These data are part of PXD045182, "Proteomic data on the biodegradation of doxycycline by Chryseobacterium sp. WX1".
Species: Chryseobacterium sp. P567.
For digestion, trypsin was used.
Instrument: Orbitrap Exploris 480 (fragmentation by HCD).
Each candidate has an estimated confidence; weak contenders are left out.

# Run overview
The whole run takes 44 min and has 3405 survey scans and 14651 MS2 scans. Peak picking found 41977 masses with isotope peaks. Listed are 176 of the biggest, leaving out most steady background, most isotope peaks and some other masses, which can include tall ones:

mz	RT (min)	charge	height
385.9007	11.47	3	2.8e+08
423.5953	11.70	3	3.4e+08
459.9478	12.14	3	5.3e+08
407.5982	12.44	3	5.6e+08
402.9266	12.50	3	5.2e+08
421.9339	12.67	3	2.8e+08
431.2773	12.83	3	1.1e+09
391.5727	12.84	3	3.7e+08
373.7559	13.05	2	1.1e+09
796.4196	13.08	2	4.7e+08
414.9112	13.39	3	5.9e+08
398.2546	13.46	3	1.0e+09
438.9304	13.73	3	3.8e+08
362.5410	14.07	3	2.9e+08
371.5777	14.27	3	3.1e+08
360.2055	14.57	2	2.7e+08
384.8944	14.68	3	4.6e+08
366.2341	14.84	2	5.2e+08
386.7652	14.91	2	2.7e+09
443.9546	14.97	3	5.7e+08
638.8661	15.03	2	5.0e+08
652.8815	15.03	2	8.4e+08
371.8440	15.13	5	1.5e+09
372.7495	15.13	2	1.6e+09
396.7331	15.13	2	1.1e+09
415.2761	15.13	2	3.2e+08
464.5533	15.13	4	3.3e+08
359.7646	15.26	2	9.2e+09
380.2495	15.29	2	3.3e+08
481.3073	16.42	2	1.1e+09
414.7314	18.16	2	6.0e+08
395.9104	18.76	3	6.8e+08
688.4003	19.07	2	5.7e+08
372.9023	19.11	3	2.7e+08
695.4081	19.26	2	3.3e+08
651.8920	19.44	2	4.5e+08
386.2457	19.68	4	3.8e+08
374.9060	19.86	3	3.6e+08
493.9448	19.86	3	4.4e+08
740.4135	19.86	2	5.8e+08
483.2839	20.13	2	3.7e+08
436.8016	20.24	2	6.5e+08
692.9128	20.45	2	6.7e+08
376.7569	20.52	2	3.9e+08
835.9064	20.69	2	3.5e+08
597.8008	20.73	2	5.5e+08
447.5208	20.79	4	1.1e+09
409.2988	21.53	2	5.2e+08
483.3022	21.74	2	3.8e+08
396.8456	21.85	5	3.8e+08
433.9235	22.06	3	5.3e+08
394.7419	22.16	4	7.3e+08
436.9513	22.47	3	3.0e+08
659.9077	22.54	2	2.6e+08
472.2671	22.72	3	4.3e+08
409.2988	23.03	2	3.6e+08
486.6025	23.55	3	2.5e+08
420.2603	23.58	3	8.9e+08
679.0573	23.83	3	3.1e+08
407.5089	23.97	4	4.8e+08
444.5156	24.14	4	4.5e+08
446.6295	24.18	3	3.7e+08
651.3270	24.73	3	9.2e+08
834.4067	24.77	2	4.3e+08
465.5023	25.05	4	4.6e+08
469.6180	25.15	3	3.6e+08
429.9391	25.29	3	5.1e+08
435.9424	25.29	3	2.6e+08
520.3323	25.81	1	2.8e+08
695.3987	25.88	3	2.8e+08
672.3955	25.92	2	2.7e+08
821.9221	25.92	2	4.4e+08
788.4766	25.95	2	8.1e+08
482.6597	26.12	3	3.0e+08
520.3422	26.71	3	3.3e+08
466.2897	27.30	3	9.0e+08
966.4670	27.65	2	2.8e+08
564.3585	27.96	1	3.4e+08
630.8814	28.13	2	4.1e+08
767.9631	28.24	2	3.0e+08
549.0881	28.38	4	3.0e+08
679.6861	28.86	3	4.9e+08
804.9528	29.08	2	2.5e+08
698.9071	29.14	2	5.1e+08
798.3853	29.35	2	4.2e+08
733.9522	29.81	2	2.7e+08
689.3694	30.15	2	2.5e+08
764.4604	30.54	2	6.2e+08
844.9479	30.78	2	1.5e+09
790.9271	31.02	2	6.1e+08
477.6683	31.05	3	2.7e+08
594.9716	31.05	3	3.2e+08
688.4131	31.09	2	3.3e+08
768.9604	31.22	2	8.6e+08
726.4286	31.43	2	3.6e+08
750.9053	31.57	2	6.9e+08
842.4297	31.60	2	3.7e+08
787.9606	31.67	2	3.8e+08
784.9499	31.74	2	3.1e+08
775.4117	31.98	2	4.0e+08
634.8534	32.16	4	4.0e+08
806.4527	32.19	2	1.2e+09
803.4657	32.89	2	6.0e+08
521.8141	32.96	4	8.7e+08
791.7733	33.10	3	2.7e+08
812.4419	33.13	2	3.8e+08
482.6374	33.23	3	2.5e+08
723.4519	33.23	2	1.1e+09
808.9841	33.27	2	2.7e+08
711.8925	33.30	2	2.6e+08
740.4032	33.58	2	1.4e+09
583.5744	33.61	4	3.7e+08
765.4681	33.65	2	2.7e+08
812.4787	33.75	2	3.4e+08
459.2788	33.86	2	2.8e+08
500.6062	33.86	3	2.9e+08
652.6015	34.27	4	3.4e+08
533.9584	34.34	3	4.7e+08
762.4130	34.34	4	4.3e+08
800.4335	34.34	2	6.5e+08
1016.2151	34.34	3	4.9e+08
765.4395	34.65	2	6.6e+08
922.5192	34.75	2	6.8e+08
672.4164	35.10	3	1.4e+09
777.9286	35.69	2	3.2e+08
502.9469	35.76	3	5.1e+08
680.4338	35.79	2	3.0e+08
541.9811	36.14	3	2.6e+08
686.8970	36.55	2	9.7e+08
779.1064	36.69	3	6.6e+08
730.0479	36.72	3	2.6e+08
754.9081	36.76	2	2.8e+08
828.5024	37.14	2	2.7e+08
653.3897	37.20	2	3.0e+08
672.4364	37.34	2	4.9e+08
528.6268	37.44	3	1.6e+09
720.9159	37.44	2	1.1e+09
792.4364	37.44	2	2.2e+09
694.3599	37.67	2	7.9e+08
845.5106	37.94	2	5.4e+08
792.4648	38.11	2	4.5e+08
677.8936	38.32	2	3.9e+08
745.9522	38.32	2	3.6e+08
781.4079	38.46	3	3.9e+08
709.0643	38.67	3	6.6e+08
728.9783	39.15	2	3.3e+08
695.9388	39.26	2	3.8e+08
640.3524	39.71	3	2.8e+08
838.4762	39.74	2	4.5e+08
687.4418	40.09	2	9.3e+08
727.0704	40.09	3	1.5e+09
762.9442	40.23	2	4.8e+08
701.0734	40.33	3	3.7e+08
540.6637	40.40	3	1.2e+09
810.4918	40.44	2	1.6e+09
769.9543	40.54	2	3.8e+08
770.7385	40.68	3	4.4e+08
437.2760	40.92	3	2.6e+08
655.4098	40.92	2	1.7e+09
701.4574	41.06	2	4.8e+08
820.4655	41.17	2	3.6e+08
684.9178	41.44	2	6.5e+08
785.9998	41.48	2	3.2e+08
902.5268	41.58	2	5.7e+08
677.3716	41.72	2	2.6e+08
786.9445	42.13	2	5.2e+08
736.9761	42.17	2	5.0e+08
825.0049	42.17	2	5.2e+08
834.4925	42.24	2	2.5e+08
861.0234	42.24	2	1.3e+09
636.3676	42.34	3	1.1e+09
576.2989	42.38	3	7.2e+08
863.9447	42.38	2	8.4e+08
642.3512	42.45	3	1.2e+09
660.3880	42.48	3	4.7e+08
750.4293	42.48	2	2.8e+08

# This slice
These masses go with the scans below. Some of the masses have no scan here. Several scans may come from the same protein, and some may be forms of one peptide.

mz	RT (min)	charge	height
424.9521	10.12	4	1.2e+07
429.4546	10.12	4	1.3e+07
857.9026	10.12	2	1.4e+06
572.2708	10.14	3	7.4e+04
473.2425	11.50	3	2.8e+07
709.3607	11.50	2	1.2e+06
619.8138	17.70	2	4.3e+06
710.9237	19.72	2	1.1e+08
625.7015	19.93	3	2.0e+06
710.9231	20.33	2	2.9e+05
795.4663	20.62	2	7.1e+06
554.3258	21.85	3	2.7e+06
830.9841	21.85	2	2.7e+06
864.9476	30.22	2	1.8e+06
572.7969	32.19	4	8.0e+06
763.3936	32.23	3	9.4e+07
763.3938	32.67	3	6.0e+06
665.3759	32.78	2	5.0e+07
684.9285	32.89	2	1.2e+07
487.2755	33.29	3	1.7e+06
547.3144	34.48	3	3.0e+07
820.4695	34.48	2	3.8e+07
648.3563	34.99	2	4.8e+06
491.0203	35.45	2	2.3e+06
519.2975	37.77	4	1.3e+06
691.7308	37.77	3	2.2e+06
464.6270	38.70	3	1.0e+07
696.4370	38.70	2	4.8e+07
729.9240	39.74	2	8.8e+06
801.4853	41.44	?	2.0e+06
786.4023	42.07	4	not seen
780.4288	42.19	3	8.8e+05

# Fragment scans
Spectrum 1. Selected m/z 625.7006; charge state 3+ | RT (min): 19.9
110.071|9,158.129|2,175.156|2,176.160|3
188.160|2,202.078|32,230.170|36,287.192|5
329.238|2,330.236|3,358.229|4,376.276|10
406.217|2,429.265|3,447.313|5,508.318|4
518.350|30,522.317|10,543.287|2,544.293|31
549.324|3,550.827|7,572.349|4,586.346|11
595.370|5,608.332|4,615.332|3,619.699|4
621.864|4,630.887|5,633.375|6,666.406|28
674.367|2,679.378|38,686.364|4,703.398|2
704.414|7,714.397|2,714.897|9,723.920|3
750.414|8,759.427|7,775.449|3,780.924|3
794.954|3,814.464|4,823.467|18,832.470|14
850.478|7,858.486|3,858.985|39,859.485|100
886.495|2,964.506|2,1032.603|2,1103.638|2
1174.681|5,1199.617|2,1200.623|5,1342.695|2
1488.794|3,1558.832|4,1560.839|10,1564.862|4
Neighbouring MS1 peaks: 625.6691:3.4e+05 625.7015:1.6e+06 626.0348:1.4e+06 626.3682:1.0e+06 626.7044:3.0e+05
Matches: {"(tmt)-GAADAAK(tmt)GAADAAK(tmt)": 0.99}
Matched peaks:
376.276 → y1 +K(tmt)
447.313 → y2 +A
518.350 → y3 +A
633.375 → y4 +D
704.414 → y5 +A
775.449 → y6 +A
832.470 → y7 +G
595.370 → y8 2+ +K(tmt)
630.887 → y9 2+ +A
666.406 → y10 2+ +A
723.920 → y11 2+ +D
794.954 → y13 2+ +AA
287.192 → b1 +(tmt)-G
358.229 → b2 +A
429.265 → b3 +A
544.293 → b4 +D
615.332 → b5 +A
686.364 → b6 +A
522.317 → b7 2+ +K(tmt)
550.827 → b8 2+ +G
586.346 → b9 2+ +A
621.864 → b10 2+ +A
679.378 → b11 2+ +D
714.897 → b12 2+ +A
750.414 → b13 2+ +A
814.464 → y7-H2O
330.236 → a2
619.699 → precursor-H2O 3+
230.170 → whole tag

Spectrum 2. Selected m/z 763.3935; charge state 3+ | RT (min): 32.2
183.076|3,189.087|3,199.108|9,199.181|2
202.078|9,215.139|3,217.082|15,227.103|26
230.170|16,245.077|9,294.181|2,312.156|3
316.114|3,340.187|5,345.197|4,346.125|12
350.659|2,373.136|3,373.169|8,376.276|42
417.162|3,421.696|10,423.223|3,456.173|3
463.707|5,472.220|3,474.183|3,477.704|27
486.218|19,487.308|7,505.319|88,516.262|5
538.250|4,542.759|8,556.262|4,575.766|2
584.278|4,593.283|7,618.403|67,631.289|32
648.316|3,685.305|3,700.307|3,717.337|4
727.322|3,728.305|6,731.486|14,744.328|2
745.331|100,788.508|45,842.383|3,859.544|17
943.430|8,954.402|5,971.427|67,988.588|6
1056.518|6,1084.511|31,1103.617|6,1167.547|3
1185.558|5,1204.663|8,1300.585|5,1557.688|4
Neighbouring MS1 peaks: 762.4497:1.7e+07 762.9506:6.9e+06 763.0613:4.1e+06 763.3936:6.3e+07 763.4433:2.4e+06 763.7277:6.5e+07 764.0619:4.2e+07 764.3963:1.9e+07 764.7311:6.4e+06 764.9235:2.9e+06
Matches: {"(tmt)-DGNDNPEITDEAGLIEK(tmt)": 0.99}
Matched peaks:
376.276 → y1 +K(tmt)
505.319 → y2 +E
618.403 → y3 +I
731.486 → y4 +L
788.508 → y5 +G
859.544 → y6 +A
988.588 → y7 +E
1103.617 → y8 +D
1204.663 → y9 +T
345.197 → b1 +(tmt)-D
516.262 → b3 +GN
631.289 → b4 +D
745.331 → b5 +N
842.383 → b6 +P
971.427 → b7 +E
1084.511 → b8 +I
1185.558 → b9 +T
1300.585 → b10 +D
1557.688 → b13 +EAG
487.308 → y2-H2O
727.322 → b5-H2O
728.305 → b5-NH3
954.402 → b7-NH3
1167.547 → b9-H2O
717.337 → a5
943.430 → a7
1056.518 → a8
189.087 → internal-TD-CO
199.108 → internal-PE-CO
215.139 → internal-IT
217.082 → internal-TD
227.103 → internal-PE
245.077 → internal-DE
316.114 → internal-DEA
340.187 → internal-PEI
346.125 → internal-TDE
373.136 → internal-DEAG
417.162 → internal-TDEA
456.173 → internal-DNPE
556.262 → internal-PEITD
685.305 → internal-PEITDE
230.170 → whole tag

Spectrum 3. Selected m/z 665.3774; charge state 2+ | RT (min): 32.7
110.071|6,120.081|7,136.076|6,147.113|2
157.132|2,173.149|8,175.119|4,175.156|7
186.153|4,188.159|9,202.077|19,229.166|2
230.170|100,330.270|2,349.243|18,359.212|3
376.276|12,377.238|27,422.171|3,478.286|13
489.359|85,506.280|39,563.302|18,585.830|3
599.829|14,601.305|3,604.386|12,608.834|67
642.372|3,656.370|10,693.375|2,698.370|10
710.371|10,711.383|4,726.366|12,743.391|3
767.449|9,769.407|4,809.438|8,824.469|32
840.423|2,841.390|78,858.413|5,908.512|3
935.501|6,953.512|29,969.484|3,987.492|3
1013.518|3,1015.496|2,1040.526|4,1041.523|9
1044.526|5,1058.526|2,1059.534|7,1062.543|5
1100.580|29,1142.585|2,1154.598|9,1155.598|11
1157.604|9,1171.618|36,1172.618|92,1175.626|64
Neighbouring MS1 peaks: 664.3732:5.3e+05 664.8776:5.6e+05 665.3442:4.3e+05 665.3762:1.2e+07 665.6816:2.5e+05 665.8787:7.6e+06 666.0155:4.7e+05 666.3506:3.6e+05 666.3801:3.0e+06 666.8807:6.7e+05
Matches: {"(tmt)-FEGYDK(tmt)L": 0.90}
Matched peaks:
489.359 → y2 +K(tmt)L
604.386 → y3 +D
767.449 → y4 +Y
824.469 → y5 +G
953.512 → y6 +E
377.238 → b1 +(tmt)-F
506.280 → b2 +E
563.302 → b3 +G
726.366 → b4 +Y
841.390 → b5 +D
599.829 → b6 2+ +K(tmt)
935.501 → y6-H2O
349.243 → a1
478.286 → a2
698.370 → a4
656.370 → precursor-H2O 2+
693.375 → internal-GYDK(tmt)
120.081 → imm F
136.076 → imm Y
230.170 → whole tag

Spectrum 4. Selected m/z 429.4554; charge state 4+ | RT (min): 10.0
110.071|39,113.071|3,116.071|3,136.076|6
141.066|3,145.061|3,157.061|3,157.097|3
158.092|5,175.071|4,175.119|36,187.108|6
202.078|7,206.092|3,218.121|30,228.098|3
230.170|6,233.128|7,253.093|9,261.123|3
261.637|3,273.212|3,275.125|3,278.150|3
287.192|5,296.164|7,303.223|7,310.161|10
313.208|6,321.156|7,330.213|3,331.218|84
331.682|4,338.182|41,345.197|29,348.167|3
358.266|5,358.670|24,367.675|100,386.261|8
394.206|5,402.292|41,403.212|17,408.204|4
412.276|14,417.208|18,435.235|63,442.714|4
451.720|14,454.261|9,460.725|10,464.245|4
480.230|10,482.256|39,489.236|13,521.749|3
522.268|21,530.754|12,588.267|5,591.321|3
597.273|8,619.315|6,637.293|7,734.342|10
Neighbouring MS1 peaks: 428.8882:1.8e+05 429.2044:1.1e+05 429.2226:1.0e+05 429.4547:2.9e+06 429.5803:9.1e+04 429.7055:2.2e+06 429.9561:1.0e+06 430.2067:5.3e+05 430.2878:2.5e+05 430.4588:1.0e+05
Matches: {"(tmt)-DHHDVSGTDSPYR": 0.99}
Matched peaks:
175.119 → y1 +R
338.182 → y2 +Y
435.235 → y3 +P
218.121 → y3 2+
522.268 → y4 +S
261.637 → y4 2+
637.293 → y5 +D
345.197 → b1 +(tmt)-D
482.256 → b2 +H
619.315 → b3 +H
310.161 → b3 2+
734.342 → b4 +D
367.675 → b4 2+
417.208 → b5 2+ +V
460.725 → b6 2+ +S
489.236 → b7 2+ +G
597.273 → b9 2+ +TD
158.092 → y1-NH3
321.156 → y2-NH3
464.245 → b2-H2O
358.670 → b4-H2O 2+
408.204 → b5-H2O 2+
451.720 → b6-H2O 2+
480.230 → b7-H2O 2+
530.754 → b8-H2O 2+
588.267 → b9-H2O 2+
454.261 → a2
591.321 → a3
145.061 → internal-SG
187.108 → internal-VS
233.128 → internal-PY-CO
253.093 → internal-HD
261.123 → internal-PY
275.125 → internal-HH
110.071 → imm H
136.076 → imm Y
230.170 → whole tag

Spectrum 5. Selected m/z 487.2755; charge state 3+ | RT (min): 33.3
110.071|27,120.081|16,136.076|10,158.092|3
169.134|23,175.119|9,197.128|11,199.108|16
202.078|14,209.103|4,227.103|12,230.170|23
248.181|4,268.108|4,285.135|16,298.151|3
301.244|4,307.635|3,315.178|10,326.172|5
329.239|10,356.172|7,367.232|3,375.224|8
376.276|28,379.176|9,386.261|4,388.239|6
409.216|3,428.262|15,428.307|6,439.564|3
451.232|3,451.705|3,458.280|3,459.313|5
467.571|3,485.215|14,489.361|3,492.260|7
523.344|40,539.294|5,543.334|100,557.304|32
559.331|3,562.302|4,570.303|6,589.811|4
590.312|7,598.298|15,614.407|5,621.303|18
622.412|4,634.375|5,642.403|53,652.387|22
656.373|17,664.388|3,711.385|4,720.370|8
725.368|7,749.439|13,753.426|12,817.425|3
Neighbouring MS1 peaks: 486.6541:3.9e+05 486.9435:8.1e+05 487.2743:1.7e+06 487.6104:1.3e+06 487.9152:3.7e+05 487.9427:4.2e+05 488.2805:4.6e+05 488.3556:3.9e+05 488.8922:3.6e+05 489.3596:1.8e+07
Matches: {"FHAELIPEFK(tmt)": 0.99}
Matched peaks:
376.276 → y1 +K(tmt)
523.344 → y2 +F
652.387 → y3 +E
749.439 → y4 +P
375.224 → y4 2+
285.135 → b2 +FH
356.172 → b3 +A
485.215 → b4 +E
598.298 → b5 +L
711.385 → b6 +I
634.375 → y3-H2O
570.303 → a5
451.232 → internal-HAEL
110.071 → imm H
120.081 → imm F
230.170 → whole tag

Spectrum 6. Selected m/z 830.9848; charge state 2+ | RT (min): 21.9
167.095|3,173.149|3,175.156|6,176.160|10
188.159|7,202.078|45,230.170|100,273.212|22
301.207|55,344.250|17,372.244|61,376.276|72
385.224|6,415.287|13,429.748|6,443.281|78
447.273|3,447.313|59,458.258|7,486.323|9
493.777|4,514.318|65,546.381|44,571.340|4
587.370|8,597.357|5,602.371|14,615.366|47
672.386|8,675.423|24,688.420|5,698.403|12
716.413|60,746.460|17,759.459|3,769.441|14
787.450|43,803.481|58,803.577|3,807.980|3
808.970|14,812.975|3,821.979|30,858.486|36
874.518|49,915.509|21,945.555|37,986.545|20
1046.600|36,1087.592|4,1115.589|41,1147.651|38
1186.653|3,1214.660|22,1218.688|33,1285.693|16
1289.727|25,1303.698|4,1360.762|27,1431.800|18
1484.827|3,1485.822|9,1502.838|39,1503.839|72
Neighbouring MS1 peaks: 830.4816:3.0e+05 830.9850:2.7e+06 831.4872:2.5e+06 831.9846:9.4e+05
Matches: {"(tmt)-AAAATTAAGAEVAK(tmt)": 0.99}
Matched peaks:
376.276 → y1 +K(tmt)
447.313 → y2 +A
546.381 → y3 +V
675.423 → y4 +E
746.460 → y5 +A
803.481 → y6 +G
874.518 → y7 +A
945.555 → y8 +A
1046.600 → y9 +T
1147.651 → y10 +T
1218.688 → y11 +A
1289.727 → y12 +A
1360.762 → y13 +A
301.207 → b1 +(tmt)-A
372.244 → b2 +A
443.281 → b3 +A
514.318 → b4 +A
615.366 → b5 +T
716.413 → b6 +T
787.450 → b7 +A
858.486 → b8 +A
915.509 → b9 +G
986.545 → b10 +A
1115.589 → b11 +E
1214.660 → b12 +V
1285.693 → b13 +A
597.357 → b5-H2O
698.403 → b6-H2O
769.441 → b7-H2O
273.212 → a1
344.250 → a2
415.287 → a3
486.323 → a4
587.370 → a5
688.420 → a6
759.459 → a7
1087.592 → a11
821.979 → precursor-H2O 2+
230.170 → whole tag

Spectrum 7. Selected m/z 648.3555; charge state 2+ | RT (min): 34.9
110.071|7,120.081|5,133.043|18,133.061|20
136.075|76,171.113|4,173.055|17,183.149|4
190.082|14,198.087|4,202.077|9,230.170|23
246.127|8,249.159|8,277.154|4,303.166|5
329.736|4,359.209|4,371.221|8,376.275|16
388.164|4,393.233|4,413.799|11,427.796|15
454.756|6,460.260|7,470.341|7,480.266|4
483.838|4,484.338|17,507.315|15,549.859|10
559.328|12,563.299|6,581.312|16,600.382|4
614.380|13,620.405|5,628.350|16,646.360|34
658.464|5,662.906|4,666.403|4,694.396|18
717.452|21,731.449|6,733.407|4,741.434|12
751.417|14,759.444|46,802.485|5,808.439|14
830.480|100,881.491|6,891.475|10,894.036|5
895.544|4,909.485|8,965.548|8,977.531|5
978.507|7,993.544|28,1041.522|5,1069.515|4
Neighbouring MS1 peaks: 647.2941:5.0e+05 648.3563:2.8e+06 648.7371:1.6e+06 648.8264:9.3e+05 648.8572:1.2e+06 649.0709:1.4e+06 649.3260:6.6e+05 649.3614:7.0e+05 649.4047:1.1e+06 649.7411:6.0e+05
Matches: {"(tmt)-ETVSLAYLGN": 0.99}
Matched peaks:
133.061 → y1 +N
190.082 → y2 +G
303.166 → y3 +L
359.209 → b1 +(tmt)-E
460.260 → b2 +T
559.328 → b3 +V
646.360 → b4 +S
759.444 → b5 +L
830.480 → b6 +A
993.544 → b7 +Y
173.055 → y2-NH3
628.350 → b4-H2O
741.434 → b5-H2O
731.449 → a5
802.485 → a6
965.548 → a7
171.113 → internal-LG
249.159 → internal-YL-CO
277.154 → internal-YL
136.075 → imm Y
230.170 → whole tag

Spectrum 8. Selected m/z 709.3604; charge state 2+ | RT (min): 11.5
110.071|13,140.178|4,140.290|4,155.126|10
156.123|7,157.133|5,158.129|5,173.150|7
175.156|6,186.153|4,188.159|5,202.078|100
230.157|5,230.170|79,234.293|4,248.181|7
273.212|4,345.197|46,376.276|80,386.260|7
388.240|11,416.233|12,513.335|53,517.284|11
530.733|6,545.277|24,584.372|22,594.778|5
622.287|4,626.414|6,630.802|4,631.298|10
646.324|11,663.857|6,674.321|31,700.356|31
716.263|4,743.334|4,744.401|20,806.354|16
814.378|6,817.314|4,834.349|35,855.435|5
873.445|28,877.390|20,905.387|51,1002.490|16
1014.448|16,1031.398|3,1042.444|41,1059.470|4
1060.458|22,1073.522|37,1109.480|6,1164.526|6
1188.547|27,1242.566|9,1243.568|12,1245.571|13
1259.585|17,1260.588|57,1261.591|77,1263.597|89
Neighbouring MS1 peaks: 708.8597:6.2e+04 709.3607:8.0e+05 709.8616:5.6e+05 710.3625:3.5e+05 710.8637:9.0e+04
Matches: {"(tmt)-DAEEC(cam)AHK(tmt)": 0.99}
Matched peaks:
376.276 → y1 +K(tmt)
513.335 → y2 +H
584.372 → y3 +A
744.401 → y4 +C(cam)
873.445 → y5 +E
1002.490 → y6 +E
1073.522 → y7 +A
345.197 → b1 +(tmt)-D
416.233 → b2 +A
545.277 → b3 +E
674.321 → b4 +E
834.349 → b5 +C(cam)
905.387 → b6 +A
1042.444 → b7 +H
855.435 → y5-H2O
388.240 → a2
517.284 → a3
646.324 → a4
806.354 → a5
877.390 → a6
1014.448 → a7
700.356 → precursor-H2O 2+
110.071 → imm H
230.170 → whole tag

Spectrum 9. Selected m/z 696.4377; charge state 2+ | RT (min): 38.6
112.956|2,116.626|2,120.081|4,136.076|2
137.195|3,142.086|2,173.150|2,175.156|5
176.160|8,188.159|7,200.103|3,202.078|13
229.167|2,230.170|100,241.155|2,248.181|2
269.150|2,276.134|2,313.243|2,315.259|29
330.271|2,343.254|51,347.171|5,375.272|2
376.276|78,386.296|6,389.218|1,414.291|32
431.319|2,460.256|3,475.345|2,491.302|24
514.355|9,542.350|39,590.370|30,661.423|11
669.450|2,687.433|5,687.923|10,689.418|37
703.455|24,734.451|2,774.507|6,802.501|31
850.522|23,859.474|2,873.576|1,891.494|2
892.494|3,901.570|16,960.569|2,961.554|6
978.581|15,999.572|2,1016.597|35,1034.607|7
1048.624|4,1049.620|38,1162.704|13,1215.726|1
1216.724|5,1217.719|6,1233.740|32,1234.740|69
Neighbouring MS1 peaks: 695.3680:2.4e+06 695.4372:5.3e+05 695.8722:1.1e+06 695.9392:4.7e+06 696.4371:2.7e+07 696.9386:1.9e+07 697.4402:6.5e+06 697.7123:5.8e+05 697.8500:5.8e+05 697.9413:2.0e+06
Matches: {"(tmt)-LAQFIVDK(tmt)": 0.99}
Matched peaks:
376.276 → y1 +K(tmt)
491.302 → y2 +D
590.370 → y3 +V
703.455 → y4 +I
850.522 → y5 +F
978.581 → y6 +Q
1049.620 → y7 +A
343.254 → b1 +(tmt)-L
414.291 → b2 +A
542.350 → b3 +Q
689.418 → b4 +F
802.501 → b5 +I
901.570 → b6 +V
1016.597 → b7 +D
960.569 → y6-H2O
961.554 → y6-NH3
999.572 → b7-NH3
315.259 → a1
386.296 → a2
514.355 → a3
661.423 → a4
774.507 → a5
873.576 → a6
687.433 → precursor-H2O 2+
687.923 → precursor-NH3 2+
200.103 → internal-AQ
276.134 → internal-QF
347.171 → internal-AQF
389.218 → internal-QFI
460.256 → internal-AQFI
120.081 → imm F
230.170 → whole tag

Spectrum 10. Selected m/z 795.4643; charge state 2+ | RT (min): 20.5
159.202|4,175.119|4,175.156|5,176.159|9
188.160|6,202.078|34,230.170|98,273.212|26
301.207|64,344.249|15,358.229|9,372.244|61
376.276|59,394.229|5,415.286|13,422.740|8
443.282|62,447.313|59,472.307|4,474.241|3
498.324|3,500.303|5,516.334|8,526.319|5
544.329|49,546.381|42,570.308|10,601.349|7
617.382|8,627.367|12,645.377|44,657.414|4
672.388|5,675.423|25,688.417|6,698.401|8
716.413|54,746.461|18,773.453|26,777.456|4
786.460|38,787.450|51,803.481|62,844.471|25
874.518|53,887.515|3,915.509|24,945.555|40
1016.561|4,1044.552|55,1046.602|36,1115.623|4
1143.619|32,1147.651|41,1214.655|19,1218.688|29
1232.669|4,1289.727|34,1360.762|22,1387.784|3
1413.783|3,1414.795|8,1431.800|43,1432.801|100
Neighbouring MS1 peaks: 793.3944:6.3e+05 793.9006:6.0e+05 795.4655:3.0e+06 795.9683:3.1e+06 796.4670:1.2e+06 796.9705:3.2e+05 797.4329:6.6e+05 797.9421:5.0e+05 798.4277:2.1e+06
Against scan 6, this peptide measures about 71.04 Da lighter. Shared peaks include that scan's y5, y6, y7, y8, y9, y10, y11 and y12. Moved by the same mass: that scan's b5 to 544.329 (b4 here), b6 to 645.377 (b5 here), b7 to 716.413 (b6 here), b8 to 787.450 (b7 here), b9 to 844.471 (b8 here).
Matches: {"(tmt)-AAATTAAGAEVAK(tmt)": 0.99}
Matched peaks:
376.276 → y1 +K(tmt)
447.313 → y2 +A
546.381 → y3 +V
675.423 → y4 +E
746.461 → y5 +A
803.481 → y6 +G
874.518 → y7 +A
945.555 → y8 +A
1046.602 → y9 +T
1147.651 → y10 +T
1218.688 → y11 +A
1289.727 → y12 +A
301.207 → b1 +(tmt)-A
372.244 → b2 +A
443.282 → b3 +A
544.329 → b4 +T
645.377 → b5 +T
716.413 → b6 +A
787.450 → b7 +A
844.471 → b8 +G
915.509 → b9 +A
1044.552 → b10 +E
1143.619 → b11 +V
1214.655 → b12 +A
657.414 → y4-H2O
526.319 → b4-H2O
627.367 → b5-H2O
698.401 → b6-H2O
273.212 → a1
344.249 → a2
415.286 → a3
516.334 → a4
617.382 → a5
688.417 → a6
887.515 → a9
1016.561 → a10
1115.623 → a11
786.460 → precursor-H2O 2+
230.170 → whole tag

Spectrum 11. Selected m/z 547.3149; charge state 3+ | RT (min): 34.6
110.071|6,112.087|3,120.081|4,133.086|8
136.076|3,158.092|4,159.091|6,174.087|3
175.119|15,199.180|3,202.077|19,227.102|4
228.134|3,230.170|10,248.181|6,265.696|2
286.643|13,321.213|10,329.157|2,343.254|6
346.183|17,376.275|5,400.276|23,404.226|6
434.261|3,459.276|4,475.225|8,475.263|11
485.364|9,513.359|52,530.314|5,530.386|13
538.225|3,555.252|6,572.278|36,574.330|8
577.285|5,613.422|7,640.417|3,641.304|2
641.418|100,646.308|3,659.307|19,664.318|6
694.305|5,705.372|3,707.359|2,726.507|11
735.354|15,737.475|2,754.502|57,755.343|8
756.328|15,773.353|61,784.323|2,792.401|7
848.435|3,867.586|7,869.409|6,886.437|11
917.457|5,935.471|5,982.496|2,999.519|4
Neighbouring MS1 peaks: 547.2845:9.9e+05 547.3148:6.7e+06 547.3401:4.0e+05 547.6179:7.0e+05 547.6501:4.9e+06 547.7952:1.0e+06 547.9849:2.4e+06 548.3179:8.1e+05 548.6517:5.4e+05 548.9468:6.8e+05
Matches: {"(tmt)-LGIQLINSPEGNR": 0.99}
Matched peaks:
175.119 → y1 +R
346.183 → y3 +GN
475.225 → y4 +E
572.278 → y5 +P
286.643 → y5 2+
659.307 → y6 +S
773.353 → y7 +N
886.437 → y8 +I
999.519 → y9 +L
343.254 → b1 +(tmt)-L
400.276 → b2 +G
513.359 → b3 +I
641.418 → b4 +Q
754.502 → b5 +L
867.586 → b6 +I
158.092 → y1-NH3
329.157 → y3-NH3
555.252 → y5-NH3
641.304 → y6-H2O
755.343 → y7-H2O
756.328 → y7-NH3
869.409 → y8-NH3
982.496 → y9-NH3
737.475 → b5-NH3
485.364 → a3
613.422 → a4
726.507 → a5
227.102 → internal-PE
228.134 → internal-IN
112.087 → imm R-NH3
230.170 → whole tag

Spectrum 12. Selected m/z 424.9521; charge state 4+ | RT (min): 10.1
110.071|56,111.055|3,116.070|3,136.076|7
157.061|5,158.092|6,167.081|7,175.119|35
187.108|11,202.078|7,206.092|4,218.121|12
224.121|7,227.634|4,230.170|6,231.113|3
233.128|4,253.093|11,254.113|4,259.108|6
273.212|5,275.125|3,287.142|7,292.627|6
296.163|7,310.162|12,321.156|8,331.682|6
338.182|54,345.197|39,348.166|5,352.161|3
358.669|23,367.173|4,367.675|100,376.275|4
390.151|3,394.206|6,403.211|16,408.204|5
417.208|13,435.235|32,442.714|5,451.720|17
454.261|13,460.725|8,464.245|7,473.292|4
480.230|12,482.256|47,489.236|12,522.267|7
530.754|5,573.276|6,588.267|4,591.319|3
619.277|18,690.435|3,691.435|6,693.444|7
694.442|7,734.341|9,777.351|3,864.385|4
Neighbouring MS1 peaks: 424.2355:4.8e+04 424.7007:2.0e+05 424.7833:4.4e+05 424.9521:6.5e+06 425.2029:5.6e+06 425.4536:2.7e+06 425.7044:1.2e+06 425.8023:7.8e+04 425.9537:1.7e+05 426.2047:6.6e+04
Matches: {"(tmt)-DHHDVSGT(-h2o)DSPYR": 0.40, "(tmt)-DHHDVS(-h2o)GTDSPYR": 0.25, "(tmt)-DHHDVSGTD(-h2o)SPYR": 0.25}
Matched peaks (best match):
175.119 → y1 +R
338.182 → y2 +Y
435.235 → y3 +P
218.121 → y3 2+
522.267 → y4 +S
777.351 → y7 +GT(-h2o)D
864.385 → y8 +S
345.197 → b1 +(tmt)-D
482.256 → b2 +H
310.162 → b3 2+ +H
734.341 → b4 +D
367.675 → b4 2+
417.208 → b5 2+ +V
460.725 → b6 2+ +S
489.236 → b7 2+ +G
530.754 → b8 2+ +T(-h2o)
588.267 → b9 2+ +D
158.092 → y1-NH3
321.156 → y2-NH3
619.277 → y5-H2O
464.245 → b2-H2O
358.669 → b4-H2O 2+
408.204 → b5-H2O 2+
451.720 → b6-H2O 2+
480.230 → b7-H2O 2+
454.261 → a2
591.319 → a3
187.108 → internal-VS
253.093 → internal-HD
275.125 → internal-HH
352.161 → internal-HDV
390.151 → internal-HHD
110.071 → imm H
136.076 → imm Y
230.170 → whole tag

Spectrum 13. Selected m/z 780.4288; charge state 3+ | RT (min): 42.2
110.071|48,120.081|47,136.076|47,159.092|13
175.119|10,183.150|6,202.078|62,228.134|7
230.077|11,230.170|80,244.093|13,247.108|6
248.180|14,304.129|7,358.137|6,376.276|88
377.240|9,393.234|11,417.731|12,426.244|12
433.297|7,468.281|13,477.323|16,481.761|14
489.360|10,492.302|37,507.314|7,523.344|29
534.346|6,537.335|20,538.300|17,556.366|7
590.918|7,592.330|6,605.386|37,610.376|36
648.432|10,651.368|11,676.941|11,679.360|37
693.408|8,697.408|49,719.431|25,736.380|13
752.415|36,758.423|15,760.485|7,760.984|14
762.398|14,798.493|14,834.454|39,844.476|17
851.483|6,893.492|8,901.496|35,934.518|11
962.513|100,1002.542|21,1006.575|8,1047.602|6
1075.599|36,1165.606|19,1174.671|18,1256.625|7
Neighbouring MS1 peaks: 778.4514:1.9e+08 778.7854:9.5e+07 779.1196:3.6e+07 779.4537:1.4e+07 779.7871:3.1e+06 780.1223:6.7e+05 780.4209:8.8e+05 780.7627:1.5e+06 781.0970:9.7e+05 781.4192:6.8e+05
Matches: {"(tmt)-YVLNDQIVYTGFSSFK(tmt)": 0.99}
Matched peaks:
376.276 → y1 +K(tmt)
523.344 → y2 +F
610.376 → y3 +S
697.408 → y4 +S
844.476 → y5 +F
901.496 → y6 +G
1002.542 → y7 +T
1165.606 → y8 +Y
393.234 → b1 +(tmt)-Y
492.302 → b2 +V
605.386 → b3 +L
719.431 → b4 +N
834.454 → b5 +D
962.513 → b6 +Q
1075.599 → b7 +I
1174.671 → b8 +V
934.518 → a6
1047.602 → a7
228.134 → internal-LN
230.077 → internal-ND
244.093 → internal-DQ
358.137 → internal-NDQ
120.081 → imm F
136.076 → imm Y
230.170 → whole tag

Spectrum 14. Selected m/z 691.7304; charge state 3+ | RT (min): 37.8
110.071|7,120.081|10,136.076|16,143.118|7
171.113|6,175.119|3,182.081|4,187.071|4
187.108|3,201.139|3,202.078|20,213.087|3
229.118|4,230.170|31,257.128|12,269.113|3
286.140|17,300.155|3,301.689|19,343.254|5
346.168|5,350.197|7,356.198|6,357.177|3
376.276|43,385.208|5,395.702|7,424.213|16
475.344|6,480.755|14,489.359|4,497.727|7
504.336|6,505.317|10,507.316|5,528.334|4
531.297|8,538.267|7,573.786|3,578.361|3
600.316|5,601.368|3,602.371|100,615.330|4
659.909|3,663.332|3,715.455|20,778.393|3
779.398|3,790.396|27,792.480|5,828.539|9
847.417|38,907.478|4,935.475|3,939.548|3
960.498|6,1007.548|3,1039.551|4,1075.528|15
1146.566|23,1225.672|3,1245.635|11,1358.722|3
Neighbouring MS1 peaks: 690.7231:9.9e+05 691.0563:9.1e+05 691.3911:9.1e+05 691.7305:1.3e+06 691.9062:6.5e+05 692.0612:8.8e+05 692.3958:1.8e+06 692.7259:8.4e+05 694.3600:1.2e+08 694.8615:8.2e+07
Matches: {"(tmt)-TAEC(cam)VGIDAVIIPEK(tmt)": 0.90}
Matched peaks:
376.276 → y1 +K(tmt)
505.317 → y2 +E
602.371 → y3 +P
301.689 → y3 2+
715.455 → y4 +I
828.539 → y5 +I
531.297 → b3 +(tmt)-TAE
790.396 → b5 +C(cam)V
847.417 → b6 +G
960.498 → b7 +I
1075.528 → b8 +D
1146.566 → b9 +A
1245.635 → b10 +V
1358.722 → b11 +I
143.118 → internal-GI-CO
171.113 → internal-GI
187.071 → internal-DA
229.118 → internal-ID
286.140 → internal-GID
300.155 → internal-IDA
357.177 → internal-GIDA
385.208 → internal-VGID
230.170 → whole tag

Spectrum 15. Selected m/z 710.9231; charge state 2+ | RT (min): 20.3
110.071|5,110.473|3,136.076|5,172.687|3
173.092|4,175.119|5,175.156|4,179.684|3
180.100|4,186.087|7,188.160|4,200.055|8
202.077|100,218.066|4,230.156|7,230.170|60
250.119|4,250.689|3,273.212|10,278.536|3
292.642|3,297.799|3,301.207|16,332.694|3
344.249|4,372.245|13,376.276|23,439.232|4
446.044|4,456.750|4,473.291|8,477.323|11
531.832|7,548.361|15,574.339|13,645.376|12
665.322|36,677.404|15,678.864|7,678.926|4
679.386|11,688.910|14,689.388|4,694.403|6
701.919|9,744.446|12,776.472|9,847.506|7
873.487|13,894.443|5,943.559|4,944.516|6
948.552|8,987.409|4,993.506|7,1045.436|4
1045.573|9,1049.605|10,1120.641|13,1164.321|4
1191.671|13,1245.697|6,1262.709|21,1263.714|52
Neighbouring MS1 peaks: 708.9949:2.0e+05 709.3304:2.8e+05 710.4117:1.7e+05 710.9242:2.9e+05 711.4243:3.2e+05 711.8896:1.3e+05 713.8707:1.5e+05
Matches: {"(tmt)-AATTAVEATK(tmt)": 0.99}
Matched peaks:
376.276 → y1 +K(tmt)
477.323 → y2 +T
548.361 → y3 +A
677.404 → y4 +E
776.472 → y5 +V
847.506 → y6 +A
948.552 → y7 +T
1049.605 → y8 +T
1120.641 → y9 +A
301.207 → b1 +(tmt)-A
372.245 → b2 +A
473.291 → b3 +T
574.339 → b4 +T
645.376 → b5 +A
744.446 → b6 +V
873.487 → b7 +E
944.516 → b8 +A
1045.573 → b9 +T
273.212 → a1
344.249 → a2
701.919 → precursor-H2O 2+
230.170 → whole tag

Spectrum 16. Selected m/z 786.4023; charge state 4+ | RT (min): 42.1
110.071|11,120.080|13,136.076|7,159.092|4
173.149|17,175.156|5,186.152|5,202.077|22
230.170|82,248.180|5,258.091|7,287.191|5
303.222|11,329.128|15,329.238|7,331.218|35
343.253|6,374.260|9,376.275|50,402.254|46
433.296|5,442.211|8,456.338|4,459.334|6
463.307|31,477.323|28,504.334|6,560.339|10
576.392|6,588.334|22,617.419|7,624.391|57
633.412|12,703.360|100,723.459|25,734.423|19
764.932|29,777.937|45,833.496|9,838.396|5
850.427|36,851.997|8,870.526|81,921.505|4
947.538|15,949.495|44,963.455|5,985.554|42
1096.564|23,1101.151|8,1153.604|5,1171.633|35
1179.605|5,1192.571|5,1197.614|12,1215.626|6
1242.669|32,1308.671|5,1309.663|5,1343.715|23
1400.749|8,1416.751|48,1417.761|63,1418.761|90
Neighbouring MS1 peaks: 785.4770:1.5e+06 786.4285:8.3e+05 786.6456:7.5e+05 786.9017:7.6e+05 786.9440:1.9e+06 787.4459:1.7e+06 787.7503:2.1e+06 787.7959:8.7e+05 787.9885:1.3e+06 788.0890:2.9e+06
Matches: {"(tmt)-LIYDVNMTEPC(cam)AIVMGNEETGISK(tmt)": 0.90}
Matched peaks:
376.275 → y1 +K(tmt)
463.307 → y2 +S
576.392 → y3 +I
633.412 → y4 +G
343.253 → b1 +(tmt)-L
456.338 → b2 +I
734.423 → b4 +YD
833.496 → b5 +V
947.538 → b6 +N
1308.671 → b9 +MTE
136.076 → imm Y
230.170 → whole tag
1309.663 → b9 isotope

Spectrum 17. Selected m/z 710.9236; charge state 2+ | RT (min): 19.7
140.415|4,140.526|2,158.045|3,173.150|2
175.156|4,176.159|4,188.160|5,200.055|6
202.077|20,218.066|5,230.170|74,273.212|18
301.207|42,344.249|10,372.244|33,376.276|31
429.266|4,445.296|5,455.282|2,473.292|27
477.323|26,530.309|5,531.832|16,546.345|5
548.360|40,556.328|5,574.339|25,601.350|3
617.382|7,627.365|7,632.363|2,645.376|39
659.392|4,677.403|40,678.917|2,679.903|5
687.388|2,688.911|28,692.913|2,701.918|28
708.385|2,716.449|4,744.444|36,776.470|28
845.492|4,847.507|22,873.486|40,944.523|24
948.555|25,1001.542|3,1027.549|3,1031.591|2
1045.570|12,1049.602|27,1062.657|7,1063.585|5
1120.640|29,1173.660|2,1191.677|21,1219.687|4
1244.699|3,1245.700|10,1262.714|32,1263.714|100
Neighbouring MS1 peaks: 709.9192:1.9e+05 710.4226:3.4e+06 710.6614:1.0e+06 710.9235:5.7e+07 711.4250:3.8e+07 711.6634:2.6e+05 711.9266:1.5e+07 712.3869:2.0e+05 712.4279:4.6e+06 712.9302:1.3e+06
The same precursor as scan 15. Shared peaks include scan 15's y2, y3, y4, y5, y6, y7, y8 and y9.
Matches: {"(tmt)-AATTAVEATK(tmt)": 0.99}
Matched peaks:
376.276 → y1 +K(tmt)
477.323 → y2 +T
548.360 → y3 +A
677.403 → y4 +E
776.470 → y5 +V
847.507 → y6 +A
948.555 → y7 +T
1049.602 → y8 +T
1120.640 → y9 +A
301.207 → b1 +(tmt)-A
372.244 → b2 +A
473.292 → b3 +T
574.339 → b4 +T
645.376 → b5 +A
744.444 → b6 +V
873.486 → b7 +E
944.523 → b8 +A
1045.570 → b9 +T
659.392 → y4-H2O
1031.591 → y8-H2O
455.282 → b3-H2O
556.328 → b4-H2O
627.365 → b5-H2O
273.212 → a1
344.249 → a2
445.296 → a3
546.345 → a4
617.382 → a5
716.449 → a6
845.492 → a7
701.918 → precursor-H2O 2+
230.170 → whole tag

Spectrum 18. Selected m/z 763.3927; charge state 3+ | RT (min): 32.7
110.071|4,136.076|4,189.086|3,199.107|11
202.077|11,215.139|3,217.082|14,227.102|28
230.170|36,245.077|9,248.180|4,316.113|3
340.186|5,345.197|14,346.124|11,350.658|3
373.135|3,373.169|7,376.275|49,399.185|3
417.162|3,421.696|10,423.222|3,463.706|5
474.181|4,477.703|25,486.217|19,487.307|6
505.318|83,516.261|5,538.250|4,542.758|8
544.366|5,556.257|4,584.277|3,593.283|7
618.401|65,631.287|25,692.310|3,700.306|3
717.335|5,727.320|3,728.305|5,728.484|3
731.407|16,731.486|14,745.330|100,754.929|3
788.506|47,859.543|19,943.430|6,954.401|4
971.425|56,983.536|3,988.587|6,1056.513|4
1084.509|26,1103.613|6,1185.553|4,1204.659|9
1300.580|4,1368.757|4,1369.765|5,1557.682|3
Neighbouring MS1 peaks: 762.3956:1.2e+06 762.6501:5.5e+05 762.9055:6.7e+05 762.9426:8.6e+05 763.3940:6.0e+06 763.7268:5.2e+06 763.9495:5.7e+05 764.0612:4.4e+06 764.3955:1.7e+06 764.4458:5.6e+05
The same precursor as scan 2. The peaks in common include that scan's y2, y3, y4, y5, y6, y7, y8 and y9.
Matches: {"(tmt)-DGNDNPEITDEAGLIEK(tmt)": 0.99}
Matched peaks:
376.275 → y1 +K(tmt)
505.318 → y2 +E
618.401 → y3 +I
731.486 → y4 +L
788.506 → y5 +G
859.543 → y6 +A
988.587 → y7 +E
1103.613 → y8 +D
1204.659 → y9 +T
345.197 → b1 +(tmt)-D
516.261 → b3 +GN
631.287 → b4 +D
745.330 → b5 +N
971.425 → b7 +PE
1084.509 → b8 +I
1185.553 → b9 +T
1300.580 → b10 +D
1557.682 → b13 +EAG
487.307 → y2-H2O
727.320 → b5-H2O
728.305 → b5-NH3
954.401 → b7-NH3
717.335 → a5
943.430 → a7
1056.513 → a8
189.086 → internal-TD-CO
199.107 → internal-PE-CO
215.139 → internal-IT
217.082 → internal-TD
227.102 → internal-PE
245.077 → internal-DE
316.113 → internal-DEA
340.186 → internal-PEI
346.124 → internal-TDE
373.135 → internal-DEAG
417.162 → internal-TDEA
556.257 → internal-PEITD
230.170 → whole tag

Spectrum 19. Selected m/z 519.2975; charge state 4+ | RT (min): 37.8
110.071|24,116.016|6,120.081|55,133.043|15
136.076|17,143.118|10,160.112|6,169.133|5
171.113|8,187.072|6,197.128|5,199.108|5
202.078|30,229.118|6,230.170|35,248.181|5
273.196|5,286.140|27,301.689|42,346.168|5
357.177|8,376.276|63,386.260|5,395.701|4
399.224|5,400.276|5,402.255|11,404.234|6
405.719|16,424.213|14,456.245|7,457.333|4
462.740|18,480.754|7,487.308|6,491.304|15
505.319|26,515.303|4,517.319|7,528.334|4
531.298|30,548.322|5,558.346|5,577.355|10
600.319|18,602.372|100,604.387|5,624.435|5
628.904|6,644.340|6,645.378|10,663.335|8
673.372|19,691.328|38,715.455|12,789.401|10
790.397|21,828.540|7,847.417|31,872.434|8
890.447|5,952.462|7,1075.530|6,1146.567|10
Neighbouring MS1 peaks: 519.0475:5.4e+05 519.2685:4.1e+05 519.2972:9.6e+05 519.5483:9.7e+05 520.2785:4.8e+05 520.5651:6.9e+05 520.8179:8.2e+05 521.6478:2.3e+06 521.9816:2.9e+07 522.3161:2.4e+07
Matches: {"(tmt)-TAEC(cam)VGIDAVIIPEK(tmt) isolated at M+1": 0.99}
Matched peaks:
376.276 → y1 +K(tmt)
505.319 → y2 +E
602.372 → y3 +P
301.689 → y3 2+
715.455 → y4 +I
828.540 → y5 +I
402.255 → b2 +(tmt)-TA
531.298 → b3 +E
691.328 → b4 +C(cam)
790.397 → b5 +V
847.417 → b6 +G
1075.530 → b8 +ID
1146.567 → b9 +A
487.308 → y2-H2O
663.335 → a4
143.118 → internal-GI-CO
171.113 → internal-GI
187.072 → internal-DA
229.118 → internal-ID
286.140 → internal-GID
357.177 → internal-GIDA
399.224 → internal-IDAV
133.043 → imm C(cam)
230.170 → whole tag

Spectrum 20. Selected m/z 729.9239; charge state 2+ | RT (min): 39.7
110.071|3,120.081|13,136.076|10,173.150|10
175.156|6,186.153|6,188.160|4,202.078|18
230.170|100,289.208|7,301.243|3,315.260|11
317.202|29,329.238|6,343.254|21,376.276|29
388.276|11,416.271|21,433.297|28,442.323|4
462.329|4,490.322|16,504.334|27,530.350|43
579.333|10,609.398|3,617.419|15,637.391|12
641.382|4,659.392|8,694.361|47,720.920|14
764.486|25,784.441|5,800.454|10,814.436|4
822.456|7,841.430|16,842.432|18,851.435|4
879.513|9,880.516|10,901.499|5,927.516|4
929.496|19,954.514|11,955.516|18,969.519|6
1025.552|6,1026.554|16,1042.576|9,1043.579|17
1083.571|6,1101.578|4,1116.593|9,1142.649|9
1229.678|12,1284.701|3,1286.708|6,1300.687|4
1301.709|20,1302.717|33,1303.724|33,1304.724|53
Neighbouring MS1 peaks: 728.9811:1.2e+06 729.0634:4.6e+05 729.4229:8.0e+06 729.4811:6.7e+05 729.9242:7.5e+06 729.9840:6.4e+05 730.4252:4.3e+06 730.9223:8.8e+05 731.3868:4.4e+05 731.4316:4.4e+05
Matches: {"(tmt)-LFFYEPGK(tmt)": 0.99}
Matched peaks:
376.276 → y1 +K(tmt)
433.297 → y2 +G
530.350 → y3 +P
659.392 → y4 +E
822.456 → y5 +Y
969.519 → y6 +F
1116.593 → y7 +F
343.254 → b1 +(tmt)-L
490.322 → b2 +F
637.391 → b3 +F
800.454 → b4 +Y
929.496 → b5 +E
1026.554 → b6 +P
1083.571 → b7 +G
416.271 → y2-NH3
641.382 → y4-H2O
315.260 → a1
462.329 → a2
609.398 → a3
901.499 → a5
720.920 → precursor-H2O 2+
120.081 → imm F
136.076 → imm Y
230.170 → whole tag

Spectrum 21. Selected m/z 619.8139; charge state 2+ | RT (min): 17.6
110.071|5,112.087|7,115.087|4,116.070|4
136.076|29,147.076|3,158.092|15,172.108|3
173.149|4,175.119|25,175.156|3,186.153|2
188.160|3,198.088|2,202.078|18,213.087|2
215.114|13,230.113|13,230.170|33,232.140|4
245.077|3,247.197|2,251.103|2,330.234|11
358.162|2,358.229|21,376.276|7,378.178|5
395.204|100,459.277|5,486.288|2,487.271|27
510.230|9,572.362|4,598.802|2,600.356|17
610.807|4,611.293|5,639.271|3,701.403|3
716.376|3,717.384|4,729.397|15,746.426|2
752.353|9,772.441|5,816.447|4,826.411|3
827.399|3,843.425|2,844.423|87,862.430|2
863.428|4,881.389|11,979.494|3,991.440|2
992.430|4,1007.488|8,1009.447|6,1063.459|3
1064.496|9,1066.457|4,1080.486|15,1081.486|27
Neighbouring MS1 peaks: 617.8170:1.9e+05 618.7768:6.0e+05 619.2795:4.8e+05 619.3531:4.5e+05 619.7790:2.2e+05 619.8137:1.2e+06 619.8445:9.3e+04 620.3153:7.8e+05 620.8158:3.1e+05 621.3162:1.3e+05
Matches: {"(tmt)-QELEDYGR": 0.99}
Matched peaks:
175.119 → y1 +R
232.140 → y2 +G
395.204 → y3 +Y
510.230 → y4 +D
639.271 → y5 +E
752.353 → y6 +L
358.229 → b1 +(tmt)-Q
487.271 → b2 +E
600.356 → b3 +L
729.397 → b4 +E
844.423 → b5 +D
1007.488 → b6 +Y
158.092 → y1-NH3
215.114 → y2-NH3
378.178 → y3-NH3
826.411 → b5-H2O
827.399 → b5-NH3
330.234 → a1
459.277 → a2
572.362 → a3
701.403 → a4
979.494 → a6
610.807 → precursor-H2O 2+
245.077 → internal-ED
358.162 → internal-LED
112.087 → imm R-NH3
136.076 → imm Y
230.170 → whole tag

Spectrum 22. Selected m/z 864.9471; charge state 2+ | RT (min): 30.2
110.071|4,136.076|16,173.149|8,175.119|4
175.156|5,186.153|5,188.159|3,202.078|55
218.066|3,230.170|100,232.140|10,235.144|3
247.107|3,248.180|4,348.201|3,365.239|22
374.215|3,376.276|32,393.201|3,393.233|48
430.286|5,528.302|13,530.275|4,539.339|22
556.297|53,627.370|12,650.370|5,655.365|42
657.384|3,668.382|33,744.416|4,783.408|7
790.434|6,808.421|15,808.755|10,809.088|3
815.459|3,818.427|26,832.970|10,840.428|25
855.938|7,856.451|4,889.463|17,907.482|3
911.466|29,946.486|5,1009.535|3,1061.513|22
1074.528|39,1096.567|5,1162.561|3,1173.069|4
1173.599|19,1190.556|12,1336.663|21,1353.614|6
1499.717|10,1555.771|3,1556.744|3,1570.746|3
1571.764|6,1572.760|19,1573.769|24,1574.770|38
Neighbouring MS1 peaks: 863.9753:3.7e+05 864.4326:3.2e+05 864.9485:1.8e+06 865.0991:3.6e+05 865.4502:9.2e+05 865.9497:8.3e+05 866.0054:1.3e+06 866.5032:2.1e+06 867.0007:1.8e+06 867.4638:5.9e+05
Matches: {"(tmt)-YYVYAGDEYK(tmt)": 0.99}
Matched peaks:
376.276 → y1 +K(tmt)
539.339 → y2 +Y
668.382 → y3 +E
783.408 → y4 +D
840.428 → y5 +G
911.466 → y6 +A
1074.528 → y7 +Y
1173.599 → y8 +V
1336.663 → y9 +Y
393.233 → b1 +(tmt)-Y
556.297 → b2 +Y
655.365 → b3 +V
818.427 → b4 +Y
889.463 → b5 +A
946.486 → b6 +G
1061.513 → b7 +D
1190.556 → b8 +E
1353.614 → b9 +Y
650.370 → y3-H2O
365.239 → a1
528.302 → a2
627.370 → a3
790.434 → a4
1162.561 → a8
855.938 → precursor-H2O 2+
136.076 → imm Y
230.170 → whole tag

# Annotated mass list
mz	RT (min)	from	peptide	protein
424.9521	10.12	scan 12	(tmt)-DHHDVSGT(-h2o)DSPYR (site uncertain)	hutU
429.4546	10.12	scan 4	(tmt)-DHHDVSGTDSPYR	hutU
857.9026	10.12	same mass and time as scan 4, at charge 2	(tmt)-DHHDVSGTDSPYR	hutU
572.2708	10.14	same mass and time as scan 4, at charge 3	(tmt)-DHHDVSGTDSPYR	hutU
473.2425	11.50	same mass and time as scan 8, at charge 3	(tmt)-DAEEC(cam)AHK(tmt)	Uncharacterized protein (A0A411DQ12)
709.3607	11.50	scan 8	(tmt)-DAEEC(cam)AHK(tmt)	Uncharacterized protein (A0A411DQ12)
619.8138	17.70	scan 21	(tmt)-QELEDYGR	hutU
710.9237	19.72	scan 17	(tmt)-AATTAVEATK(tmt)	Uncharacterized protein (A0A411DNT3)
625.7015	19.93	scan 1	(tmt)-GAADAAK(tmt)GAADAAK(tmt)	Uncharacterized protein (A0A411DNT3)
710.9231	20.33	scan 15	(tmt)-AATTAVEATK(tmt)	Uncharacterized protein (A0A411DNT3)
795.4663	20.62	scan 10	(tmt)-AAATTAAGAEVAK(tmt)	Uncharacterized protein (A0A411DNT3)
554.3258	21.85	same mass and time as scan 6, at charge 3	(tmt)-AAAATTAAGAEVAK(tmt)	Uncharacterized protein (A0A411DNT3)
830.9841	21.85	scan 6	(tmt)-AAAATTAAGAEVAK(tmt)	Uncharacterized protein (A0A411DNT3)
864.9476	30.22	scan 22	(tmt)-YYVYAGDEYK(tmt)	Uncharacterized protein (A0A411DQ12)
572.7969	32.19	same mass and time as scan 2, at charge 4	(tmt)-DGNDNPEITDEAGLIEK(tmt)	Uncharacterized protein (A0A411DQ12)
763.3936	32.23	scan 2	(tmt)-DGNDNPEITDEAGLIEK(tmt)	Uncharacterized protein (A0A411DQ12)
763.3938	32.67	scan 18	(tmt)-DGNDNPEITDEAGLIEK(tmt)	Uncharacterized protein (A0A411DQ12)
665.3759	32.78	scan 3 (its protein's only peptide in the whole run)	(tmt)-FEGYDK(tmt)L	N-acetyltransferase (A0AAD1DXW1) (rests on one peptide)
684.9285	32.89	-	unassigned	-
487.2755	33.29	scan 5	FHAELIPEFK(tmt)	hutU
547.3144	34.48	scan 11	(tmt)-LGIQLINSPEGNR	Hydroxyacid dehydrogenase (A0A411DNW7)
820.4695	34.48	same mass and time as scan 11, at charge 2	(tmt)-LGIQLINSPEGNR	Hydroxyacid dehydrogenase (A0A411DNW7)
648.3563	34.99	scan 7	(tmt)-ETVSLAYLGN	hutU
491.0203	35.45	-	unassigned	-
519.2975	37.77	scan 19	(tmt)-TAEC(cam)VGIDAVIIPEK(tmt) isolated at M+1	rlmB
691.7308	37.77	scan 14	(tmt)-TAEC(cam)VGIDAVIIPEK(tmt)	rlmB
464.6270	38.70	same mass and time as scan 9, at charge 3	(tmt)-LAQFIVDK(tmt)	Hydroxyacid dehydrogenase (A0A411DNW7)
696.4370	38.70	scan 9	(tmt)-LAQFIVDK(tmt)	Hydroxyacid dehydrogenase (A0A411DNW7)
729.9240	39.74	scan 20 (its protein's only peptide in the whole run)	(tmt)-LFFYEPGK(tmt)	Phosphohistidine phosphatase (A0A411DPG1) (rests on one peptide)
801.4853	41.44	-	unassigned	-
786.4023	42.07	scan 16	(tmt)-LIYDVNMTEPC(cam)AIVMGNEETGISK(tmt)	rlmB
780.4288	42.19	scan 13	(tmt)-YVLNDQIVYTGFSSFK(tmt)	Uncharacterized protein (A0A411DQ12)

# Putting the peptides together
- Scans 1, 6, 10, 15 and 17: 4 peptides of Uncharacterized protein (EU348_12455, A0A411DNT3, Chryseobacterium indologenes). These scans cover residues 55-64, 66-79 and 84-97 of its 109 residues.
- Scans 2, 8, 13, 18 and 22: 4 peptides of Uncharacterized protein (EU348_14895, A0A411DQ12, Chryseobacterium indologenes). These scans cover residues 13-36, 48-64 and 68-77 of its 157 residues.
- Scans 4, 5, 7, 12 and 21: 4 peptides of Urocanate hydratase (hutU, A0A411DMG6, Chryseobacterium indologenes). These scans cover residues 55-72, 305-314 and 536-548 of its 661 residues.
- Scans 9 and 11: 2 peptides of Hydroxyacid dehydrogenase (EU348_13105, A0A411DNW7, Chryseobacterium indologenes). These scans cover residues 85-97 and 296-303 of its 309 residues.
- Scans 14, 16 and 19: 2 peptides of 23S rRNA (Guanosine(2251)-2'-O)-methyltransferase RlmB (rlmB, A0A411DJB4, Chryseobacterium indologenes). These scans cover residues 115-129 and 181-204 of its 249 residues.